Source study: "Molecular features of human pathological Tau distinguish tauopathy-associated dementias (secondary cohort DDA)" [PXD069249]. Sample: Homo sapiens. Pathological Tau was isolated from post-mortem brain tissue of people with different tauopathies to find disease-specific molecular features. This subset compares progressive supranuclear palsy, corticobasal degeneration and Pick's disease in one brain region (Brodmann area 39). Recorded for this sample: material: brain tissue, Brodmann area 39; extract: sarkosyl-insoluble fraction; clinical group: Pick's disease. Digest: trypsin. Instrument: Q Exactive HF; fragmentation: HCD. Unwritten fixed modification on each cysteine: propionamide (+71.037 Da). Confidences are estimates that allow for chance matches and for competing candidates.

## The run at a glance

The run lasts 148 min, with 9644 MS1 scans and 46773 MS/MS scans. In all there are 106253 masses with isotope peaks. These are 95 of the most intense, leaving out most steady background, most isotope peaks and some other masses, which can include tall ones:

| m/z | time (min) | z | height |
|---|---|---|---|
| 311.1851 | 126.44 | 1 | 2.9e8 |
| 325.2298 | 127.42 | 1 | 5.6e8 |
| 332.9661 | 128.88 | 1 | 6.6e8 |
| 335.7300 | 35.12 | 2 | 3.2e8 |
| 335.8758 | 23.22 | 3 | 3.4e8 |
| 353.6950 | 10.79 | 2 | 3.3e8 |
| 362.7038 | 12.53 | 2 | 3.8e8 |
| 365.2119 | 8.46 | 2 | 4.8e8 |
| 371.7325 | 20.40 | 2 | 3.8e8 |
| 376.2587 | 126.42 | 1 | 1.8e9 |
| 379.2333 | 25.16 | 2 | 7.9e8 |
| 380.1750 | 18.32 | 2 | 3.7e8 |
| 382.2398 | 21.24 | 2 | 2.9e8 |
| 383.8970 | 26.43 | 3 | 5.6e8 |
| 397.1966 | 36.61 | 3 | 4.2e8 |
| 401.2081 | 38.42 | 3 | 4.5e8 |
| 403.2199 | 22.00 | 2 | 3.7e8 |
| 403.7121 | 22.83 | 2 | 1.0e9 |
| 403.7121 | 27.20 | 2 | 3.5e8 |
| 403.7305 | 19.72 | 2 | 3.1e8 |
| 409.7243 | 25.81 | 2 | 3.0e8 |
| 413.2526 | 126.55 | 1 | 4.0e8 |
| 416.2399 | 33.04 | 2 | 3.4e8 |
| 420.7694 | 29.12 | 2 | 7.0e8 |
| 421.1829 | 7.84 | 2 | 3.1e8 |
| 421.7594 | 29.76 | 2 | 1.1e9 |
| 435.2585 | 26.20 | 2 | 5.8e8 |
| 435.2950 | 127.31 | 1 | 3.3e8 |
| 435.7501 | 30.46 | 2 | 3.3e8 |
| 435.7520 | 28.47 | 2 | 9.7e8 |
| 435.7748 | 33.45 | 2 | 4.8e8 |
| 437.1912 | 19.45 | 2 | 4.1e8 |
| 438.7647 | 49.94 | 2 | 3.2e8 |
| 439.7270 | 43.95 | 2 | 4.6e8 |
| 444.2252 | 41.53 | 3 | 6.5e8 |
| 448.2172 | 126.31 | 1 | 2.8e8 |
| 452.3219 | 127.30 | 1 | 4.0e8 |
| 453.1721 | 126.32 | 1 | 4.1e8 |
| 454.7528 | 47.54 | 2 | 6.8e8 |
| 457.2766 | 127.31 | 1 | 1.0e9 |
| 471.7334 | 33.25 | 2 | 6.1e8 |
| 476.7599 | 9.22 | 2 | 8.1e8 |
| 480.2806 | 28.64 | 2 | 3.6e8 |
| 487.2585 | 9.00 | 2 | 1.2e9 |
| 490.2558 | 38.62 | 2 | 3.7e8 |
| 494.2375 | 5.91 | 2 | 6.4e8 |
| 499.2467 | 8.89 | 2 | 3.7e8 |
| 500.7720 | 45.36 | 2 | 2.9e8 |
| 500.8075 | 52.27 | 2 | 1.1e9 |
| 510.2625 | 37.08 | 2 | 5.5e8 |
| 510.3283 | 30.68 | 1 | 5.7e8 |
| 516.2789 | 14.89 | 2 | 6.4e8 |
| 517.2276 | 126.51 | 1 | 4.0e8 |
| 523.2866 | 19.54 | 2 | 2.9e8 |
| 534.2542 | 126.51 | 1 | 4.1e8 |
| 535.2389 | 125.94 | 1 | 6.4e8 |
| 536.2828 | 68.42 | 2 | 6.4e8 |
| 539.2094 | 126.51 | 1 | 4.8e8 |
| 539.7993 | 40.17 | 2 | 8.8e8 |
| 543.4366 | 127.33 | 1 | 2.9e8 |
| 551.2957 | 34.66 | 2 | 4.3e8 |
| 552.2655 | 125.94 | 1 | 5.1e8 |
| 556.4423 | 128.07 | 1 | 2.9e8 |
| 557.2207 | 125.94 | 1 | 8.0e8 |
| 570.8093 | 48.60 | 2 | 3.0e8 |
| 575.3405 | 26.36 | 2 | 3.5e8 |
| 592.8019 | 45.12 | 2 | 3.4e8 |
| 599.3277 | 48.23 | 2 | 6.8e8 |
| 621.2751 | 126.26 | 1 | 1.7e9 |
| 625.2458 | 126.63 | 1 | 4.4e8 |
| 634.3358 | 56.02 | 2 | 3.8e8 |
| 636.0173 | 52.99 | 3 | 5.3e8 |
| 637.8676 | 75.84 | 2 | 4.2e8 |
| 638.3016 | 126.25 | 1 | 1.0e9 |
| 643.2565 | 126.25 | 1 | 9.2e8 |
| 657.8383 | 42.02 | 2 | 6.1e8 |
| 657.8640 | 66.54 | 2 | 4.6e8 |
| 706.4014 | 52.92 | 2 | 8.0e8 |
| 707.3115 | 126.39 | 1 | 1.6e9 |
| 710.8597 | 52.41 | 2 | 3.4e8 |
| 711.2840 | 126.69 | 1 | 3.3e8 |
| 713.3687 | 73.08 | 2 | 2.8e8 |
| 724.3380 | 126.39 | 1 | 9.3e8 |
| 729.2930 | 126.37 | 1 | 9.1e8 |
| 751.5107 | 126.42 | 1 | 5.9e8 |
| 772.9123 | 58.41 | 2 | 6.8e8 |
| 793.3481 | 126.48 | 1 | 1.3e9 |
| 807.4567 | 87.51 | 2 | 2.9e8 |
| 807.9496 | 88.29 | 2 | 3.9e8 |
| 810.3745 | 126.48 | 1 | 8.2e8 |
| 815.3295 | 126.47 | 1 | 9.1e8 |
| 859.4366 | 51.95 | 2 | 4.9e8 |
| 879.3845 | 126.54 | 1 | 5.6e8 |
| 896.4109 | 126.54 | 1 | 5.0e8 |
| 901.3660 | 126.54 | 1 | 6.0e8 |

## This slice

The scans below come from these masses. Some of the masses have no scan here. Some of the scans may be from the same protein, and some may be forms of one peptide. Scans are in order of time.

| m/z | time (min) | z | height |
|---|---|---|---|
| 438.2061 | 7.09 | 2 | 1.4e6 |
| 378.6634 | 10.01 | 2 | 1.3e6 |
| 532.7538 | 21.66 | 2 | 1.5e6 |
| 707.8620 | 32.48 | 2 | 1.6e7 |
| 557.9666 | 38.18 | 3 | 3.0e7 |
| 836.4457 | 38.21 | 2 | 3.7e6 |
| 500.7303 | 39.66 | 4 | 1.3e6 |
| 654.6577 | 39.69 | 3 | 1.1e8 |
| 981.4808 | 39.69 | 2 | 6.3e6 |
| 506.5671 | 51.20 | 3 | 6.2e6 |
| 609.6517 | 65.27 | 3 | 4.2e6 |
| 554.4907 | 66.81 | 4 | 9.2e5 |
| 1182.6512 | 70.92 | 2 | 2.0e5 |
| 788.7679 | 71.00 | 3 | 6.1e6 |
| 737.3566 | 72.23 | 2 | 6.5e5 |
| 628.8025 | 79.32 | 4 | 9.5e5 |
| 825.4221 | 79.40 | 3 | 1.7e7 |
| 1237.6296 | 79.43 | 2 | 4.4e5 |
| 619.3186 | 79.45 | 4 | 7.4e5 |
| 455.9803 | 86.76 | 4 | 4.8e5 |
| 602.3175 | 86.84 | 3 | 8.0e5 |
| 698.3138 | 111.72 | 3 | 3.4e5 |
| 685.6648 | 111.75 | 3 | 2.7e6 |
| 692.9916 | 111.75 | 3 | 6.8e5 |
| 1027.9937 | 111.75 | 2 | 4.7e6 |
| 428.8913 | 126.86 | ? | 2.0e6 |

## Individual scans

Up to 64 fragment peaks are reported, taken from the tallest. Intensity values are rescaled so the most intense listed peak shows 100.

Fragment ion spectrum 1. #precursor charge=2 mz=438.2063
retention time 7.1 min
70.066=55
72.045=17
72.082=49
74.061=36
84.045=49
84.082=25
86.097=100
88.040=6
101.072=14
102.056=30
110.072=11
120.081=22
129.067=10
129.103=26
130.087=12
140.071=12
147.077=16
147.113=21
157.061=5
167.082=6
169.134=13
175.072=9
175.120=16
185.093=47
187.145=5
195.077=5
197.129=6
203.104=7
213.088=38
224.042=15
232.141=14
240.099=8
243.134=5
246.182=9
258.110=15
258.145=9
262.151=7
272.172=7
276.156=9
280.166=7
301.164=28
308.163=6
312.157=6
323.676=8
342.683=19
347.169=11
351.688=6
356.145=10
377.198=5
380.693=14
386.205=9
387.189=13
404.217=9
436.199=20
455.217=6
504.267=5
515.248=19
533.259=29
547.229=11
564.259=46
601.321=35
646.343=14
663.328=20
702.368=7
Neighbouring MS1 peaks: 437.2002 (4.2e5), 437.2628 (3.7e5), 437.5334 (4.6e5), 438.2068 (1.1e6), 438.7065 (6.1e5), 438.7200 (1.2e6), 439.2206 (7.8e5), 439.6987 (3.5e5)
Match: DPVQCSR (0.99)
From: Parkinson disease protein 7 (PARK7, Q99497)
Peak identities:
imm. P 70.066
imm. V 72.082
imm. Q-NH3 84.045
a1 88.040
imm. Q 101.072
y1 175.120
a2 185.093
b2-H2O 195.077
b2 213.088
y2 262.151
b3 312.157
y6++ 380.693
y3 436.199
y4-NH3 547.229
y4 564.259
y5 663.328

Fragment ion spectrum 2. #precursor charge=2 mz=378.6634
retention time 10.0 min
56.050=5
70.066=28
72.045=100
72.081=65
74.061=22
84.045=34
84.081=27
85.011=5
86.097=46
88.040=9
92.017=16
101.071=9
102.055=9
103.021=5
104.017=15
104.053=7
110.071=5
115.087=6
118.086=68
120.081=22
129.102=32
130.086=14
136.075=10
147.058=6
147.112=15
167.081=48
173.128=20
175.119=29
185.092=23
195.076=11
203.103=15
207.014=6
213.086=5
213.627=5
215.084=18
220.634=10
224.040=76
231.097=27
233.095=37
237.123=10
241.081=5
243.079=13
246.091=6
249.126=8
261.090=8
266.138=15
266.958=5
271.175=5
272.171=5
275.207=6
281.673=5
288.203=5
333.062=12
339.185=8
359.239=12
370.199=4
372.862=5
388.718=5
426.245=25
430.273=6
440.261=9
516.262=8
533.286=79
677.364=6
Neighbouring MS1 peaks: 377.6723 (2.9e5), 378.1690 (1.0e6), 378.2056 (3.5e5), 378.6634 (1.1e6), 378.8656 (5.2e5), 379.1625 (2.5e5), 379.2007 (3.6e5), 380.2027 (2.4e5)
Match: unassigned

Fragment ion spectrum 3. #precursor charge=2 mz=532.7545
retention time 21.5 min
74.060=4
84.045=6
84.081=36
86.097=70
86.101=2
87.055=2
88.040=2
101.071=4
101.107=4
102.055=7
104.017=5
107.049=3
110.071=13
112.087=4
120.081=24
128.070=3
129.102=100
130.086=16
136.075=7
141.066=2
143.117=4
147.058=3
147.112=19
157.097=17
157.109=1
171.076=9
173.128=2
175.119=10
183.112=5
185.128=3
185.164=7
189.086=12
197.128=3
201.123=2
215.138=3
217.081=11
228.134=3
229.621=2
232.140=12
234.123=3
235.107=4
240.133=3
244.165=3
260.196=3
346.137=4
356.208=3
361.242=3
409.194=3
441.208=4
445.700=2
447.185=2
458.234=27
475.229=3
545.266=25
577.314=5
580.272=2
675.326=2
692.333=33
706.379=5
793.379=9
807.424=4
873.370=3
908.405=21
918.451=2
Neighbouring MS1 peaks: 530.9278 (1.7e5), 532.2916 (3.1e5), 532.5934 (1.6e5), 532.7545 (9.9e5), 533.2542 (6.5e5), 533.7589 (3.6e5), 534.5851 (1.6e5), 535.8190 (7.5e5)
Match: GVN(+0.98)TFSPEGR (0.99)
From: Proteasome subunit alpha type-5 (PSMA5, P28066)
Peak identities:
imm. T 74.060
imm. E-H2O 84.045
imm. E 102.055
imm. R-NH3 112.087
imm. F 120.081
a2 129.102
b2 157.097
y1-H2O 157.109
y1 175.119
int N(+0.98)T-CO 189.086
int N(+0.98)T 217.081
y2 232.140
int FS 235.107
y4-NH3 441.208
y8-H2O++ 445.700
y4 458.234
y5 545.266
y6 692.333
y7 793.379
y8 908.405

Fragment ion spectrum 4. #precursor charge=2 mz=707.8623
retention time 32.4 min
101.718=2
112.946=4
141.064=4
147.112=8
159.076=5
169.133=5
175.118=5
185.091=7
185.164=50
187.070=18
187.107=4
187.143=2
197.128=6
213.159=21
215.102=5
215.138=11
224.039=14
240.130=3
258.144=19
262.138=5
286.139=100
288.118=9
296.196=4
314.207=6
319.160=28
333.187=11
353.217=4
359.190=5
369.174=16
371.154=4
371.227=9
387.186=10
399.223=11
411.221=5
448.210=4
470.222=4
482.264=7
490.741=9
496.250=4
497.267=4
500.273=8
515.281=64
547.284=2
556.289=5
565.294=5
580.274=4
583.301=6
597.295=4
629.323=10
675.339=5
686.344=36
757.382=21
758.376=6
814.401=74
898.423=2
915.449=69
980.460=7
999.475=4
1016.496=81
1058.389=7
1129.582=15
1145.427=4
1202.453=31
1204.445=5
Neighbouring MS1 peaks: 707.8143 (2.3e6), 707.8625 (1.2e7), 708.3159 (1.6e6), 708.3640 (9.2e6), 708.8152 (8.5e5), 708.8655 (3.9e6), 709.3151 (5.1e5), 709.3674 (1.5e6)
Match: ADVLTTGAGNPVGDK (0.99)
From: Catalase (CAT, P04040)
Peak identities:
y1 147.112
a2 159.076
int PV-CO 169.133
int VL-CO 185.164
b2 187.070
int DV-CO 187.107
int LT-CO 187.143
int PV 197.128
int VL 213.159
int DV 215.102
int LT 215.138
a3 258.144
y2 262.138
b3 286.139
int VLT-H2O 296.196
int VLT 314.207
y3 319.160
int PVGD 369.174
a4 371.227
b4 399.223
b5-H2O 482.264
y5-H2O 497.267
b5 500.273
y5 515.281
y12-H2O++ 556.289
y12++ 565.294
b6-H2O 583.301
y6 629.323
y7 686.344
y8 757.382
y9 814.401
y10-NH3 898.423
y10 915.449
b11-NH3 980.460
y11-NH3 999.475
y11 1016.496
y12 1129.582

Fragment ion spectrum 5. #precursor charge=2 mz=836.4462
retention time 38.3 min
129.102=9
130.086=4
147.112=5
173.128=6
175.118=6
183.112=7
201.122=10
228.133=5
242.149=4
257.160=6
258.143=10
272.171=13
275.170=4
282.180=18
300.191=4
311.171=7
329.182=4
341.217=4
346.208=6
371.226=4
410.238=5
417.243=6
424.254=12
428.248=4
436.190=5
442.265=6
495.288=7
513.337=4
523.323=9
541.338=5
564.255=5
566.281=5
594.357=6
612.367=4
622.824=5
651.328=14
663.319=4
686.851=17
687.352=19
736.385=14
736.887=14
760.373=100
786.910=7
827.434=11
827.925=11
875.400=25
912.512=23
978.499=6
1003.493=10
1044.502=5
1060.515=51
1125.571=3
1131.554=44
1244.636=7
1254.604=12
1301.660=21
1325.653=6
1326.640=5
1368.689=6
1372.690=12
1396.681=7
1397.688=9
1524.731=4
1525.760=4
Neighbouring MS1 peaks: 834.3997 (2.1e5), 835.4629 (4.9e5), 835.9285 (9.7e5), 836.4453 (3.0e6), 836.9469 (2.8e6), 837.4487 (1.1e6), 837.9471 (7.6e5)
Relative to scan 1, this peptide measures about 796.48 Da heavier. The peaks in common include that scan's y1, y3, y4 and y5.
Match: VTVAGLAGKDPVQCSR (0.99)
From: Parkinson disease protein 7 (PARK7, Q99497)
Peak identities:
a2 173.128
y1 175.118
b2-H2O 183.112
b2 201.122
int VQ 228.133
int AGL 242.149
int AGK 257.160
b3-H2O 282.180
b3 300.191
int TVAG 329.182
int VAGL 341.217
b4 371.226
b5-H2O 410.238
b5 428.248
y3 436.190
a6 513.337
b6-H2O 523.323
b6 541.338
y4 564.255
y10++ 566.281
b7-H2O 594.357
b7 612.367
y11++ 622.824
y12++ 651.328
y5 663.319
y13++ 686.851
y13++ 13C 687.352
y14++ 736.385
y14++ 13C 736.887
y6 760.373
y15++ 786.910
prec-H2O++ 827.434
prec-NH3++ 827.925
y7 875.400
b10 912.512
y8 1003.493
y9 1060.515
y10 1131.554
y11 1244.636
y12 1301.660
y13 1372.690
Likely also present: AATSRYTLNFEAAQK [z=2] - y1 147.112, y2 275.170, y3 346.208, y4 417.243, b9 978.499, b10 1125.571, b11 1254.604, b13 1396.681, b14 1524.731

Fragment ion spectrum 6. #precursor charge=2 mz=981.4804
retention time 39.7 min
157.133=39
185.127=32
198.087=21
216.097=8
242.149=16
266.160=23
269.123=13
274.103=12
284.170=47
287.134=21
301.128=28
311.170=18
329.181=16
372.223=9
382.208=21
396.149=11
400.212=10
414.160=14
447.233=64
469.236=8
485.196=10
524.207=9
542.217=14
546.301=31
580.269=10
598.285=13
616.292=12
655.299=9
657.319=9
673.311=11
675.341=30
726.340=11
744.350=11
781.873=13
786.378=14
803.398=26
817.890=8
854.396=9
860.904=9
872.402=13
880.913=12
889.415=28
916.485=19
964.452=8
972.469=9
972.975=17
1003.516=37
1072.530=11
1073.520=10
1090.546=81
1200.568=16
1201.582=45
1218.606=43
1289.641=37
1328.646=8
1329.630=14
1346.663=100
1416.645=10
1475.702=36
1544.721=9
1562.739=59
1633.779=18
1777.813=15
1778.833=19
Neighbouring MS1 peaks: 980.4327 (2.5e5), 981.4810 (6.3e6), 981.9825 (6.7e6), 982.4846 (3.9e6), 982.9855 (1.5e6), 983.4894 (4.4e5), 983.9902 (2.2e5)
Match: AIGSASEGAQSSLQEVYHK (0.99)
From: Proteasome subunit alpha type-5 (PSMA5, P28066)
Peak identities:
a2 157.133
b2 185.127
int QS-H2O 198.087
int QS 216.097
b3 242.149
y2-H2O 266.160
int AQS-H2O 269.123
int SEG 274.103
y2 284.170
int AQS 287.134
int YH 301.128
b4-H2O 311.170
b4 329.181
a5 372.223
b5-H2O 382.208
b5 400.212
y3 447.233
b6-H2O 469.236
y4 546.301
b7-H2O 598.285
b7 616.292
b8-H2O 655.299
b8 673.311
y5 675.341
b9-H2O 726.340
b9 744.350
y14++ 781.873
y6-NH3 786.378
y6 803.398
b10-H2O 854.396
y16++ 860.904
b10 872.402
y17++ 889.415
y7 916.485
prec-H2O++ 972.469
prec-H2O++ 13C 972.975
y8 1003.516
y9-H2O 1072.530
y9-NH3 1073.520
y9 1090.546
y10-NH3 1201.582
y10 1218.606
y11 1289.641
y12-H2O 1328.646
y12-NH3 1329.630
y12 1346.663
b15 1416.645
y13 1475.702
y14-H2O 1544.721
y14 1562.739
y15 1633.779
y17 1777.813

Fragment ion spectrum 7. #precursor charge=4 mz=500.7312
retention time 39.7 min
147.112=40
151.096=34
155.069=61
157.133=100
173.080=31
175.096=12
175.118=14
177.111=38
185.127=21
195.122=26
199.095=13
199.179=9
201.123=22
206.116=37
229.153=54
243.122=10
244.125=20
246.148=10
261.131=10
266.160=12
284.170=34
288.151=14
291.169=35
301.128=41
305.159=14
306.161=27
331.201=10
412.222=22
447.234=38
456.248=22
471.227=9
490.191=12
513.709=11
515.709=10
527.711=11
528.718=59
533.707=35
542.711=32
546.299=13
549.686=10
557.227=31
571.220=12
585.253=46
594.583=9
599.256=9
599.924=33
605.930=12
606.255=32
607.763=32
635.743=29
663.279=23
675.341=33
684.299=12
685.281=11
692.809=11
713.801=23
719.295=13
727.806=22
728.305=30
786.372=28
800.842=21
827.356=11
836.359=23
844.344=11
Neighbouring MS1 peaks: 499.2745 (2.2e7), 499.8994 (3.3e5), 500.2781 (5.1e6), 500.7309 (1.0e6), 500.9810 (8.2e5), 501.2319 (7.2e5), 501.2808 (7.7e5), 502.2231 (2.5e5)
Match: AIGSASEGAQSSLQEVYHK and a calcium ion in place of two protons (+37.947 Da), position not fixed by the fragments (0.40)
From: Proteasome subunit alpha type-5 (PSMA5, P28066), if the peptide is right
Peak identities:
y1 147.112
a2 157.133
b2 185.127
y2-H2O 266.160
y2 284.170
int SSL 288.151
y7+++ 306.161
y3 447.234
y4 546.299
y17+++ 605.930
y5 675.341
y6-NH3 786.372
y14++ 800.842
y15-H2O++ 827.356
y15++ 836.359

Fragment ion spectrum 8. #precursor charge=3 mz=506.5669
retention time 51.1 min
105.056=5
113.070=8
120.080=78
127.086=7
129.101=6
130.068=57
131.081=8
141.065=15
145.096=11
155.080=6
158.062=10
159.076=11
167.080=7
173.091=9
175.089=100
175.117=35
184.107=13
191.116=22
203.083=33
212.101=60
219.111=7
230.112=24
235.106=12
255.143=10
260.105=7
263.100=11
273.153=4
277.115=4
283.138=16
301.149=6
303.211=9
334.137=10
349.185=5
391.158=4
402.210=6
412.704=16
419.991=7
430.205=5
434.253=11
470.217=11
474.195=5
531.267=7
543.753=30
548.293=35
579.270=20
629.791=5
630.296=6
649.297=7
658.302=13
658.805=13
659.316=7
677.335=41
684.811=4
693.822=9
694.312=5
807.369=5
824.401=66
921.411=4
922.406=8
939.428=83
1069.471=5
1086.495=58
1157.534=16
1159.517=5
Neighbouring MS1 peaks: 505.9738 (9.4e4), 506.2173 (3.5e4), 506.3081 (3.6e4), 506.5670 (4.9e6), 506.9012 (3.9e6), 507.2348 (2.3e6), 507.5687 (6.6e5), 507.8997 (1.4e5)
Match: MAGTAFDFENMKR (0.99)
From: Rab GDP dissociation inhibitor alpha (GDI1, P31150)
Peak identities:
imm. F 120.080
int GT-CO 131.081
int GT-H2O 141.065
int TA-CO 145.096
int TA-H2O 155.080
int GT 159.076
int TA 173.091
a2 175.089
y1 175.117
int AF-CO 191.116
b2 203.083
int AGT-H2O 212.101
int AF 219.111
int AGT 230.112
int FD-CO 235.106
b3 260.105
int FD 263.100
int FE 277.115
int AGTA 301.149
y2 303.211
int AFD 334.137
int FEN 391.158
y6++ 412.704
y3 434.253
y7++ 470.217
y4-NH3 531.267
y8++ 543.753
y4 548.293
y9++ 579.270
y10++ 629.791
y10++ 13C 630.296
y11-H2O++ 649.297
y11++ 658.302
y11++ 13C 658.805
y5 677.335
y12-H2O++ 684.811
y12++ 693.822
y6-NH3 807.369
y6 824.401
y7-H2O 921.411
y7-NH3 922.406
y7 939.428
y8-NH3 1069.471
y8 1086.495
y9 1157.534

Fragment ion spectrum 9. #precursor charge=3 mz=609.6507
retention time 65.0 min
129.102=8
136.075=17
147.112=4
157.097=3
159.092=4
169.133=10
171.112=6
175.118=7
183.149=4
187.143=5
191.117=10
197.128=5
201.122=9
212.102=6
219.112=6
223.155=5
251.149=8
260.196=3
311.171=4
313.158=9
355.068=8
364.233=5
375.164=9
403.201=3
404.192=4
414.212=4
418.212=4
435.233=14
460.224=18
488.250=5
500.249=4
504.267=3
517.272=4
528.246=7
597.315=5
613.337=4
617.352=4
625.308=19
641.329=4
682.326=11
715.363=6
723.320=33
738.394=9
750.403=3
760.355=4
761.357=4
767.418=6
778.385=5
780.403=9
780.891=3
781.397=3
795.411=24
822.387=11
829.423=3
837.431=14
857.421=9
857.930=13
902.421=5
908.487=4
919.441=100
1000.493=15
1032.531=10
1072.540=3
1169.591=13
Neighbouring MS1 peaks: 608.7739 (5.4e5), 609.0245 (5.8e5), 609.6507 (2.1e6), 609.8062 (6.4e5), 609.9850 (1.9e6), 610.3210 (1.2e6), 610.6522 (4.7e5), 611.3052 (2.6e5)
Match: LGPNYLHIPVNCPYR (0.99)
From: Catalase (CAT, P04040)
Peak identities:
imm. Y 136.075
int PV-CO 169.133
b2 171.112
y1 175.118
int PV 197.128
int PN 212.102
int LH-CO 223.155
int LH 251.149
int PVN 311.171
int LHI 364.233
int PNY 375.164
int YLH 414.212
y3 435.233
y7++ 460.224
int PNYL 488.250
b5-NH3 528.246
int PNYLH 625.308
b6-NH3 641.329
y5 723.320
int PNYLHI 738.394
a7 767.418
b7-NH3 778.385
b7 795.411
y6 822.387
y14++ 857.421
y14++ 13C 857.930
y7-NH3 902.421
b8 908.487
y7 919.441
y8 1032.531
y9 1169.591

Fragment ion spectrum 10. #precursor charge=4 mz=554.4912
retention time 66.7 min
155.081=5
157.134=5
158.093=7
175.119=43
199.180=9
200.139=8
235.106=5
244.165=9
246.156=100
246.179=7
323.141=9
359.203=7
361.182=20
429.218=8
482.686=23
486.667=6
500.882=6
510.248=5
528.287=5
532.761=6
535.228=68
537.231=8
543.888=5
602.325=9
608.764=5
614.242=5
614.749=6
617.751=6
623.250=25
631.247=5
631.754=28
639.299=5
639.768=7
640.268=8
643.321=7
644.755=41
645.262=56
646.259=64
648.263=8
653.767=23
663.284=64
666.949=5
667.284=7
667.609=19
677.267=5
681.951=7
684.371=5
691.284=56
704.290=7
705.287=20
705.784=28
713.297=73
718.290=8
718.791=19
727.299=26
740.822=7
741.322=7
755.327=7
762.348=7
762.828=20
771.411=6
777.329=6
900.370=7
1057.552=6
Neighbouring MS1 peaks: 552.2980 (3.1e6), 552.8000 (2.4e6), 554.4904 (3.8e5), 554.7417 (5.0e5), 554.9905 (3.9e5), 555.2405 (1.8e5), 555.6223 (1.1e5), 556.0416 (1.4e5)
Match: GPQLFHMDPSGTFVQCDAR, carrying a potassium ion in place of a proton (+37.956 Da) at an undetermined site (0.90)
From: Proteasome subunit alpha type-5 (PSMA5, P28066)
Peak identities:
b2 155.081
y1-NH3 158.093
y1 175.119
y2 246.156
y5-H2O++ 323.141
y3 361.182
b8++ 482.686
y4 535.228
b12-H2O++ 644.755
b12-H2O++ 13C 645.262
y5-NH3 646.259
b12++ 653.767
y5 663.284
b13-H2O++ 718.290
b13-NH3++ 718.791
b13++ 727.299
y6 762.348

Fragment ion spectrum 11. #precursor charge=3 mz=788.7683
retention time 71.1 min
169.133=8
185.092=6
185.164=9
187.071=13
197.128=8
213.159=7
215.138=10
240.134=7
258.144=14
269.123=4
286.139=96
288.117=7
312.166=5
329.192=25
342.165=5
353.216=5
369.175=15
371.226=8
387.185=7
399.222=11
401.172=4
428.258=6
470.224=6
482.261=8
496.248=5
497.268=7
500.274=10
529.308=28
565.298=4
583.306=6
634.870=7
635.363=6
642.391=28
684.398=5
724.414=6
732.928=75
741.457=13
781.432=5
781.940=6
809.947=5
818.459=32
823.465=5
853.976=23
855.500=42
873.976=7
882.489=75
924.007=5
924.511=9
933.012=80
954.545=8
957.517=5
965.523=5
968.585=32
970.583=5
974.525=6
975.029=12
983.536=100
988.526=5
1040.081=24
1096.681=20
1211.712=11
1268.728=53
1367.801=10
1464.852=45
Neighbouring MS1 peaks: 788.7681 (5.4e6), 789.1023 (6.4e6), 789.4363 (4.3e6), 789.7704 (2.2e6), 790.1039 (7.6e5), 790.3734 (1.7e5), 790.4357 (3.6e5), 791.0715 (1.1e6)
Compared with scan 4, this peptide measures about 949.57 Da heavier. Recurring here: scan 4's b2, b3, b4 and b5. Moved by the same mass, divided by the ion's charge: that scan's y1 to 1096.681 (y10 here), y2 to 1211.712 (y11 here), y3 to 1268.728 (y12 here), y5 to 1464.852 (y14 here), y12++ to 1040.081 (y21++ here).
Match: ADVLTTGAGNPVGDKLNVITVGPR (0.99)
From: Catalase (CAT, P04040)
Peak identities:
int PV-CO 169.133
int VL-CO 185.164
b2 187.071
int PV 197.128
int VL 213.159
int LT 215.138
a3 258.144
int GNP 269.123
b3 286.139
y3-NH3 312.166
y3 329.192
int PVGD 369.175
a4 371.226
b4 399.222
y4 428.258
b5-H2O 482.261
int PVGDK 497.268
b5 500.274
y5 529.308
b6-H2O 583.306
y12++ 634.870
y6 642.391
y13++ 684.398
y14-NH3++ 724.414
y14++ 732.928
y7 741.457
y15-NH3++ 781.432
y15-NH3++ 13C 781.940
y16-NH3++ 809.947
y16++ 818.459
y17++ 853.976
y8 855.500
y18-NH3++ 873.976
y18++ 882.489
y19-H2O++ 924.007
y19-H2O++ 13C 924.511
y19++ 933.012
y9 968.585
y20-H2O++ 974.525
y20-NH3++ 975.029
y20++ 983.536
y21++ 1040.081
y10 1096.681
y11 1211.712
y12 1268.728
y13 1367.801
y14 1464.852

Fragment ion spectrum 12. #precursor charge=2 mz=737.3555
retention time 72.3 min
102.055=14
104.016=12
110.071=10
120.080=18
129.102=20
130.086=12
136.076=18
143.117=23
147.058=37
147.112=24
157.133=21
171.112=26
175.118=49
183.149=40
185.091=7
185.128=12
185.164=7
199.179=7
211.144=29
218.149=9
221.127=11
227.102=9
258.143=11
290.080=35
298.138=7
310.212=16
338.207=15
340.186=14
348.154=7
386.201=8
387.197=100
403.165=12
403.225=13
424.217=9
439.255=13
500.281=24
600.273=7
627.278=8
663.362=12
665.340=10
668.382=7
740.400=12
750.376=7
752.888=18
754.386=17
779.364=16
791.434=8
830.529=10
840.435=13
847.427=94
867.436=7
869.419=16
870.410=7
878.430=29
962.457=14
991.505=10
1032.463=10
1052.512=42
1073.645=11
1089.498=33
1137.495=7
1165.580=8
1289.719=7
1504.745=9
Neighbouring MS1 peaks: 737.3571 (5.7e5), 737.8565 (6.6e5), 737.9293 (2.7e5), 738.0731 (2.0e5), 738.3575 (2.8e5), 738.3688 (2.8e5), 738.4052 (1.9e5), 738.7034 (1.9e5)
Match: (-17.03)-QLICDPSYIPDR (0.99)
From: Rab GDP dissociation inhibitor alpha (GDI1, P31150)
Peak identities:
imm. Y 136.076
y1 175.118
a3 310.212
b3 338.207
int PSY 348.154
y3 387.197
int ICD 403.165
y7++ 424.217
y4 500.281
b5 627.278
y6 750.376
y7 847.427
y8 962.457

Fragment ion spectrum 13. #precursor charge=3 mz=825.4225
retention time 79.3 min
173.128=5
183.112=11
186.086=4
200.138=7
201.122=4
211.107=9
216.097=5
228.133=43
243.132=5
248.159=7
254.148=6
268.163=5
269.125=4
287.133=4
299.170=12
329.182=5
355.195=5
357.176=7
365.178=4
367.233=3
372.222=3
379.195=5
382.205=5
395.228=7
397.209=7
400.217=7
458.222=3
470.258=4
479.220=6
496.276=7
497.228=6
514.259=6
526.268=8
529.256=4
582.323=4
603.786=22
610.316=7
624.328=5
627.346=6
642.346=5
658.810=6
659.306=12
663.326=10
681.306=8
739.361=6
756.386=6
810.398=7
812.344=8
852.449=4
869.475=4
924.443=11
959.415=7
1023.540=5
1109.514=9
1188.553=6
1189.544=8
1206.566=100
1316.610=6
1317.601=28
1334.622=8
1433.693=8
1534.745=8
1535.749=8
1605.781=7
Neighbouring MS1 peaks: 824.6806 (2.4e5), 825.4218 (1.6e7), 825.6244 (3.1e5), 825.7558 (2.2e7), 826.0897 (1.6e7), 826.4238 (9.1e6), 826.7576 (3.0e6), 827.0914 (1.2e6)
Match: LNATNIELATVQPGQNFHMFTK (0.99)
From: Proteasome subunit alpha type-5 (PSMA5, P28066)
Peak identities:
int TV-CO 173.128
int TV-H2O 183.112
int NA 186.086
a2 200.138
int TV 201.122
b2-NH3 211.107
int TN 216.097
b2 228.133
int IE 243.132
y2 248.159
int NAT-H2O 269.125
int NAT 287.133
b3 299.170
int TNI 329.182
int NIE 357.176
a4 372.222
b4-H2O 382.205
y3 395.228
b4 400.217
int TNIE 458.222
int NIEL 470.258
b5-NH3 497.228
b5 514.259
y4 526.268
y10++ 603.786
b6-NH3 610.316
b6 627.346
y11-H2O++ 658.810
y11-NH3++ 659.306
y5 663.326
int PGQNFH 681.306
b7-NH3 739.361
b7 756.386
y6 810.398
b8-NH3 852.449
b8 869.475
y7 924.443
b10-H2O 1023.540
y9 1109.514
y10-H2O 1188.553
y10-NH3 1189.544
y10 1206.566
y11-H2O 1316.610
y11-NH3 1317.601
y11 1334.622
y12 1433.693
y13 1534.745
y13 13C 1535.749
y14 1605.781

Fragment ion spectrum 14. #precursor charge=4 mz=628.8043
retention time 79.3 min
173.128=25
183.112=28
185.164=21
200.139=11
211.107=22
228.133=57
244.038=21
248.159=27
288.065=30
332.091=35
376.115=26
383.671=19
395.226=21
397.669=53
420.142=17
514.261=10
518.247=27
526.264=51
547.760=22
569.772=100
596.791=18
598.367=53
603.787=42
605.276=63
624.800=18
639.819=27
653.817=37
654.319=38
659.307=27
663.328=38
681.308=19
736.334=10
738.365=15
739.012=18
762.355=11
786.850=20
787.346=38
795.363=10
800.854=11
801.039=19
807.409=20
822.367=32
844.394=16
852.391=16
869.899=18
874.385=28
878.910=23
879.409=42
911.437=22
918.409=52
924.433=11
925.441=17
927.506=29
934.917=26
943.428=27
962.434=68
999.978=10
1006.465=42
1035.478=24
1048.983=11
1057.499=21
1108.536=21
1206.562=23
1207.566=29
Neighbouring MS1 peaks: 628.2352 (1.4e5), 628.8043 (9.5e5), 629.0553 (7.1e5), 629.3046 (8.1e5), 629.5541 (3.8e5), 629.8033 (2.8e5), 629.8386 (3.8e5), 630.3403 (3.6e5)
Match: none found

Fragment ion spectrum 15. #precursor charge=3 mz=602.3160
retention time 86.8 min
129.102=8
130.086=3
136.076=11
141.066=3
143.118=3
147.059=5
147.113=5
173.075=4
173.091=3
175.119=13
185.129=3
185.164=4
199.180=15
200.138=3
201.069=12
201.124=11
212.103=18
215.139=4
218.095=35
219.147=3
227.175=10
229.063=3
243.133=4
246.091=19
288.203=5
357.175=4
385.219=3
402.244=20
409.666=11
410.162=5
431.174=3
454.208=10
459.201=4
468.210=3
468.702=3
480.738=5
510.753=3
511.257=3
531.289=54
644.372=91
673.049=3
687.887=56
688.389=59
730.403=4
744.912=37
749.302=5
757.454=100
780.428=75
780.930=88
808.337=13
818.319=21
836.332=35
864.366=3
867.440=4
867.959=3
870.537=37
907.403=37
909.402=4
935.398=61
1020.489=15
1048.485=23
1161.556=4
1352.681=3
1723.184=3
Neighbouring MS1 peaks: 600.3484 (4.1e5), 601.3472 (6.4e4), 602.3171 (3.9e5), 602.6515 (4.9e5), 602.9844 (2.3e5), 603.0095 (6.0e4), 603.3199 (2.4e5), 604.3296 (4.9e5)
Match: none found

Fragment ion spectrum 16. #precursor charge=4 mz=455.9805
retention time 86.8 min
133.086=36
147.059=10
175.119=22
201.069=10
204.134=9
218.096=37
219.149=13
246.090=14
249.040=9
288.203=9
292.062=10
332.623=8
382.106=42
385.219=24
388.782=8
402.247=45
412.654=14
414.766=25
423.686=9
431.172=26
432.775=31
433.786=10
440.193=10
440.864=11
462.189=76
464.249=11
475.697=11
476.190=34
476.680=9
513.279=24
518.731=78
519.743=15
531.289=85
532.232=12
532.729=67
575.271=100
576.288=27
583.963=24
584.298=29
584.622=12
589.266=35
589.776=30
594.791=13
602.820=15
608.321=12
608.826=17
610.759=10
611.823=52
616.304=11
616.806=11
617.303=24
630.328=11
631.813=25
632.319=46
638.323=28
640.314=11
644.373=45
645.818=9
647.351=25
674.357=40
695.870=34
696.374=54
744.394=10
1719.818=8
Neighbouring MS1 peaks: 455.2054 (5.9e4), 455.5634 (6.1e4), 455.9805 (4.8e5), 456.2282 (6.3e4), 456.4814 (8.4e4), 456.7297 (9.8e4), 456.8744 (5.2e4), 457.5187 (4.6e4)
Match: no reliable match

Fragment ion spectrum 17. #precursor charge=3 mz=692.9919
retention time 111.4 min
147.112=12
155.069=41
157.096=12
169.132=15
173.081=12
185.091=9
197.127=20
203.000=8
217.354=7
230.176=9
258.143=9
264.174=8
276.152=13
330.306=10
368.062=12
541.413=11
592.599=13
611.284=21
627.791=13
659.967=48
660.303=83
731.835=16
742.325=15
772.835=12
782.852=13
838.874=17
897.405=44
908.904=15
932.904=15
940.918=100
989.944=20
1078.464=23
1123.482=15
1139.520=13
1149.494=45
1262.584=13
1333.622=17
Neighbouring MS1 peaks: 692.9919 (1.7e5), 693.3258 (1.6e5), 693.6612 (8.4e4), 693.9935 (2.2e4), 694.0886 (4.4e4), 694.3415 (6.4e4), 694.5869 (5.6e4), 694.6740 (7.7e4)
Match: none found

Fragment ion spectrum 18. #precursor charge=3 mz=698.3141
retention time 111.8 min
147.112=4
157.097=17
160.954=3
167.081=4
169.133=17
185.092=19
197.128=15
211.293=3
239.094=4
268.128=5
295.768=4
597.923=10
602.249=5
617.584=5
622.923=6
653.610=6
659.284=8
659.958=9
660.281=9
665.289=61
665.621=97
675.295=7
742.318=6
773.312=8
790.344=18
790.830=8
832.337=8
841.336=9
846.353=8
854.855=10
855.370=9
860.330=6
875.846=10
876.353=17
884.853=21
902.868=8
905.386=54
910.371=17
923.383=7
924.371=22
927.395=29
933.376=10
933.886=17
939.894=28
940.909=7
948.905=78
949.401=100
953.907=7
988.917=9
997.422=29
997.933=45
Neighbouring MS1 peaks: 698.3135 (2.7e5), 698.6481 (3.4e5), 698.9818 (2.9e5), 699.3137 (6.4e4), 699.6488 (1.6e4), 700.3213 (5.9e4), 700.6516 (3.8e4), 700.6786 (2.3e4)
Match: VPSTETEALASNLMGMFEK and a calcium ion in place of two protons (+37.947 Da), position not fixed by the fragments (0.35)
From: Rab GDP dissociation inhibitor alpha (GDI1, P31150), if the peptide is right
Peak identities:
y1 147.112
a2 169.133
b2 197.128
y18+++ 665.289
y18+++ 13C 665.621
y12++ 675.295
y14++ 790.344
y15-NH3++ 846.353
y15++ 854.855
y16++ 905.386
y17-H2O++ 939.894
y17++ 948.905
y17++ 13C 949.401
y18-NH3++ 988.917
y18++ 997.422

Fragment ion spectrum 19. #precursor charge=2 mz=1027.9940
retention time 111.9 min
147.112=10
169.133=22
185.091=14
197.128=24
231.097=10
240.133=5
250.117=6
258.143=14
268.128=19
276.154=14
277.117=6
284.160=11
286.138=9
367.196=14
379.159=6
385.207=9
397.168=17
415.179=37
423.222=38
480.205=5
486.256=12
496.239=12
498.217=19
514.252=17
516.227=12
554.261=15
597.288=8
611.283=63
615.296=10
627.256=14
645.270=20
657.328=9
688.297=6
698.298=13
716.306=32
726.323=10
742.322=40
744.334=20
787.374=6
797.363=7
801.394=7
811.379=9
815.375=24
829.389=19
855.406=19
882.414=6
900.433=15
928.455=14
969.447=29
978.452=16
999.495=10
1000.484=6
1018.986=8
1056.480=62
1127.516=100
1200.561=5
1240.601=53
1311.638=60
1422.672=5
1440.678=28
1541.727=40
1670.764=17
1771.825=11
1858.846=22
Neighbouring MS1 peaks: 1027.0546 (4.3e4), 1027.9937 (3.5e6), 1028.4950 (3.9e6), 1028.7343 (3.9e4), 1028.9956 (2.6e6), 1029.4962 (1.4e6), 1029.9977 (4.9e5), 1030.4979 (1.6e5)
Match: VPSTETEALASNLMGMFEK (0.99)
From: Rab GDP dissociation inhibitor alpha (GDI1, P31150)
Peak identities:
y1 147.112
a2 169.133
int PS 185.091
b2 197.128
int TE 231.097
y2-H2O 258.143
int PST-H2O 268.128
y2 276.154
int FE 277.117
b3 284.160
int PST 286.138
b4-H2O 367.196
b4 385.207
int PSTE 415.179
y3 423.222
a5 486.256
b5-H2O 496.239
b5 514.252
int PSTET 516.227
y4 554.261
b6-H2O 597.288
y5 611.283
b6 615.296
int PSTETE 645.270
b7-H2O 726.323
y6 742.322
b7 744.334
a8 787.374
b8-H2O 797.363
b8 815.375
y7 855.406
b9 928.455
y8 969.447
y18++ 978.452
b10 999.495
prec-H2O++ 1018.986
y9 1056.480
y10 1127.516
b12 1200.561
y11 1240.601
y12 1311.638
y13-H2O 1422.672
y13 1440.678
y14 1541.727
y15 1670.764
y16 1771.825
y17 1858.846

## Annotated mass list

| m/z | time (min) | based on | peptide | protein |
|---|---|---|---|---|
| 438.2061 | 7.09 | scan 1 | DPVQCSR | PARK7 |
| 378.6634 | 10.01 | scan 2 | not assigned | - |
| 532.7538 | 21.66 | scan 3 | GVN(+0.98)TFSPEGR | PSMA5 |
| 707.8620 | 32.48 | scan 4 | ADVLTTGAGNPVGDK | CAT |
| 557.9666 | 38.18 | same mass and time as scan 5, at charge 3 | VTVAGLAGKDPVQCSR | PARK7 |
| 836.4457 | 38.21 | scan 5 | VTVAGLAGKDPVQCSR | PARK7 |
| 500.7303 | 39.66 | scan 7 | AIGSASEGAQSSLQEVYHK with a calcium ion in place of two protons (+37.947 Da) (unlocalised) (only a guess) | PSMA5, if the peptide is right |
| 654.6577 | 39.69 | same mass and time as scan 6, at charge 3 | AIGSASEGAQSSLQEVYHK | PSMA5 |
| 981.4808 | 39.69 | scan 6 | AIGSASEGAQSSLQEVYHK | PSMA5 |
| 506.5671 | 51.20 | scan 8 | MAGTAFDFENMKR | GDI1 |
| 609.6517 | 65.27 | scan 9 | LGPNYLHIPVNCPYR | CAT |
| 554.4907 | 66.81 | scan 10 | GPQLFHMDPSGTFVQCDAR plus a potassium ion in place of a proton (+37.956 Da), site not determined | PSMA5 |
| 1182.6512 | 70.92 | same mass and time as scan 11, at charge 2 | ADVLTTGAGNPVGDKLNVITVGPR | CAT |
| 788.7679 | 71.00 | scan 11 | ADVLTTGAGNPVGDKLNVITVGPR | CAT |
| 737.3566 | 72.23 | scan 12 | (-17.03)-QLICDPSYIPDR | GDI1 |
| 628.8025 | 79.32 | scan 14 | not assigned | - |
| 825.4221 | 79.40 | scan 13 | LNATNIELATVQPGQNFHMFTK | PSMA5 |
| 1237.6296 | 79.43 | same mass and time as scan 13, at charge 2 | LNATNIELATVQPGQNFHMFTK | PSMA5 |
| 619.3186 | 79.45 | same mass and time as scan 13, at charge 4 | LNATNIELATVQPGQNFHMFTK | PSMA5 |
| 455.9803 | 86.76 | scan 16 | not assigned | - |
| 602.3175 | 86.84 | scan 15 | not assigned | - |
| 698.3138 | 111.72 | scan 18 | VPSTETEALASNLMGMFEK with a calcium ion in place of two protons (+37.947 Da) (unlocalised) (only a guess) | GDI1, if the peptide is right |
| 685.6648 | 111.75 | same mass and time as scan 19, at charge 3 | VPSTETEALASNLMGMFEK | GDI1 |
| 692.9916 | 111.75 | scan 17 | not assigned | - |
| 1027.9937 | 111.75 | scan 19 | VPSTETEALASNLMGMFEK | GDI1 |
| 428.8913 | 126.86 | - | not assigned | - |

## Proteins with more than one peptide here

- Scans 1 and 5: 2 peptides of Parkinson disease protein 7 (PARK7, Q99497). These scans cover residues 33-48 of its 189 residues.
- Scans 3, 6, 10 and 13: 4 peptides of Proteasome subunit alpha type-5 (PSMA5, P28066). These scans cover residues 11-20, 150-187 and 210-231 of its 241 residues. Scan 7 may belong here too.
- Scans 4, 9 and 11: 3 peptides of Catalase (CAT, P04040). These scans cover residues 24-47 and 366-380 of its 527 residues.
- Scans 8, 12 and 19: 3 peptides of Rab GDP dissociation inhibitor alpha (GDI1, P31150). These scans cover residues 119-137, 279-290 and 424-436 of its 447 residues. Scan 18 may belong here too.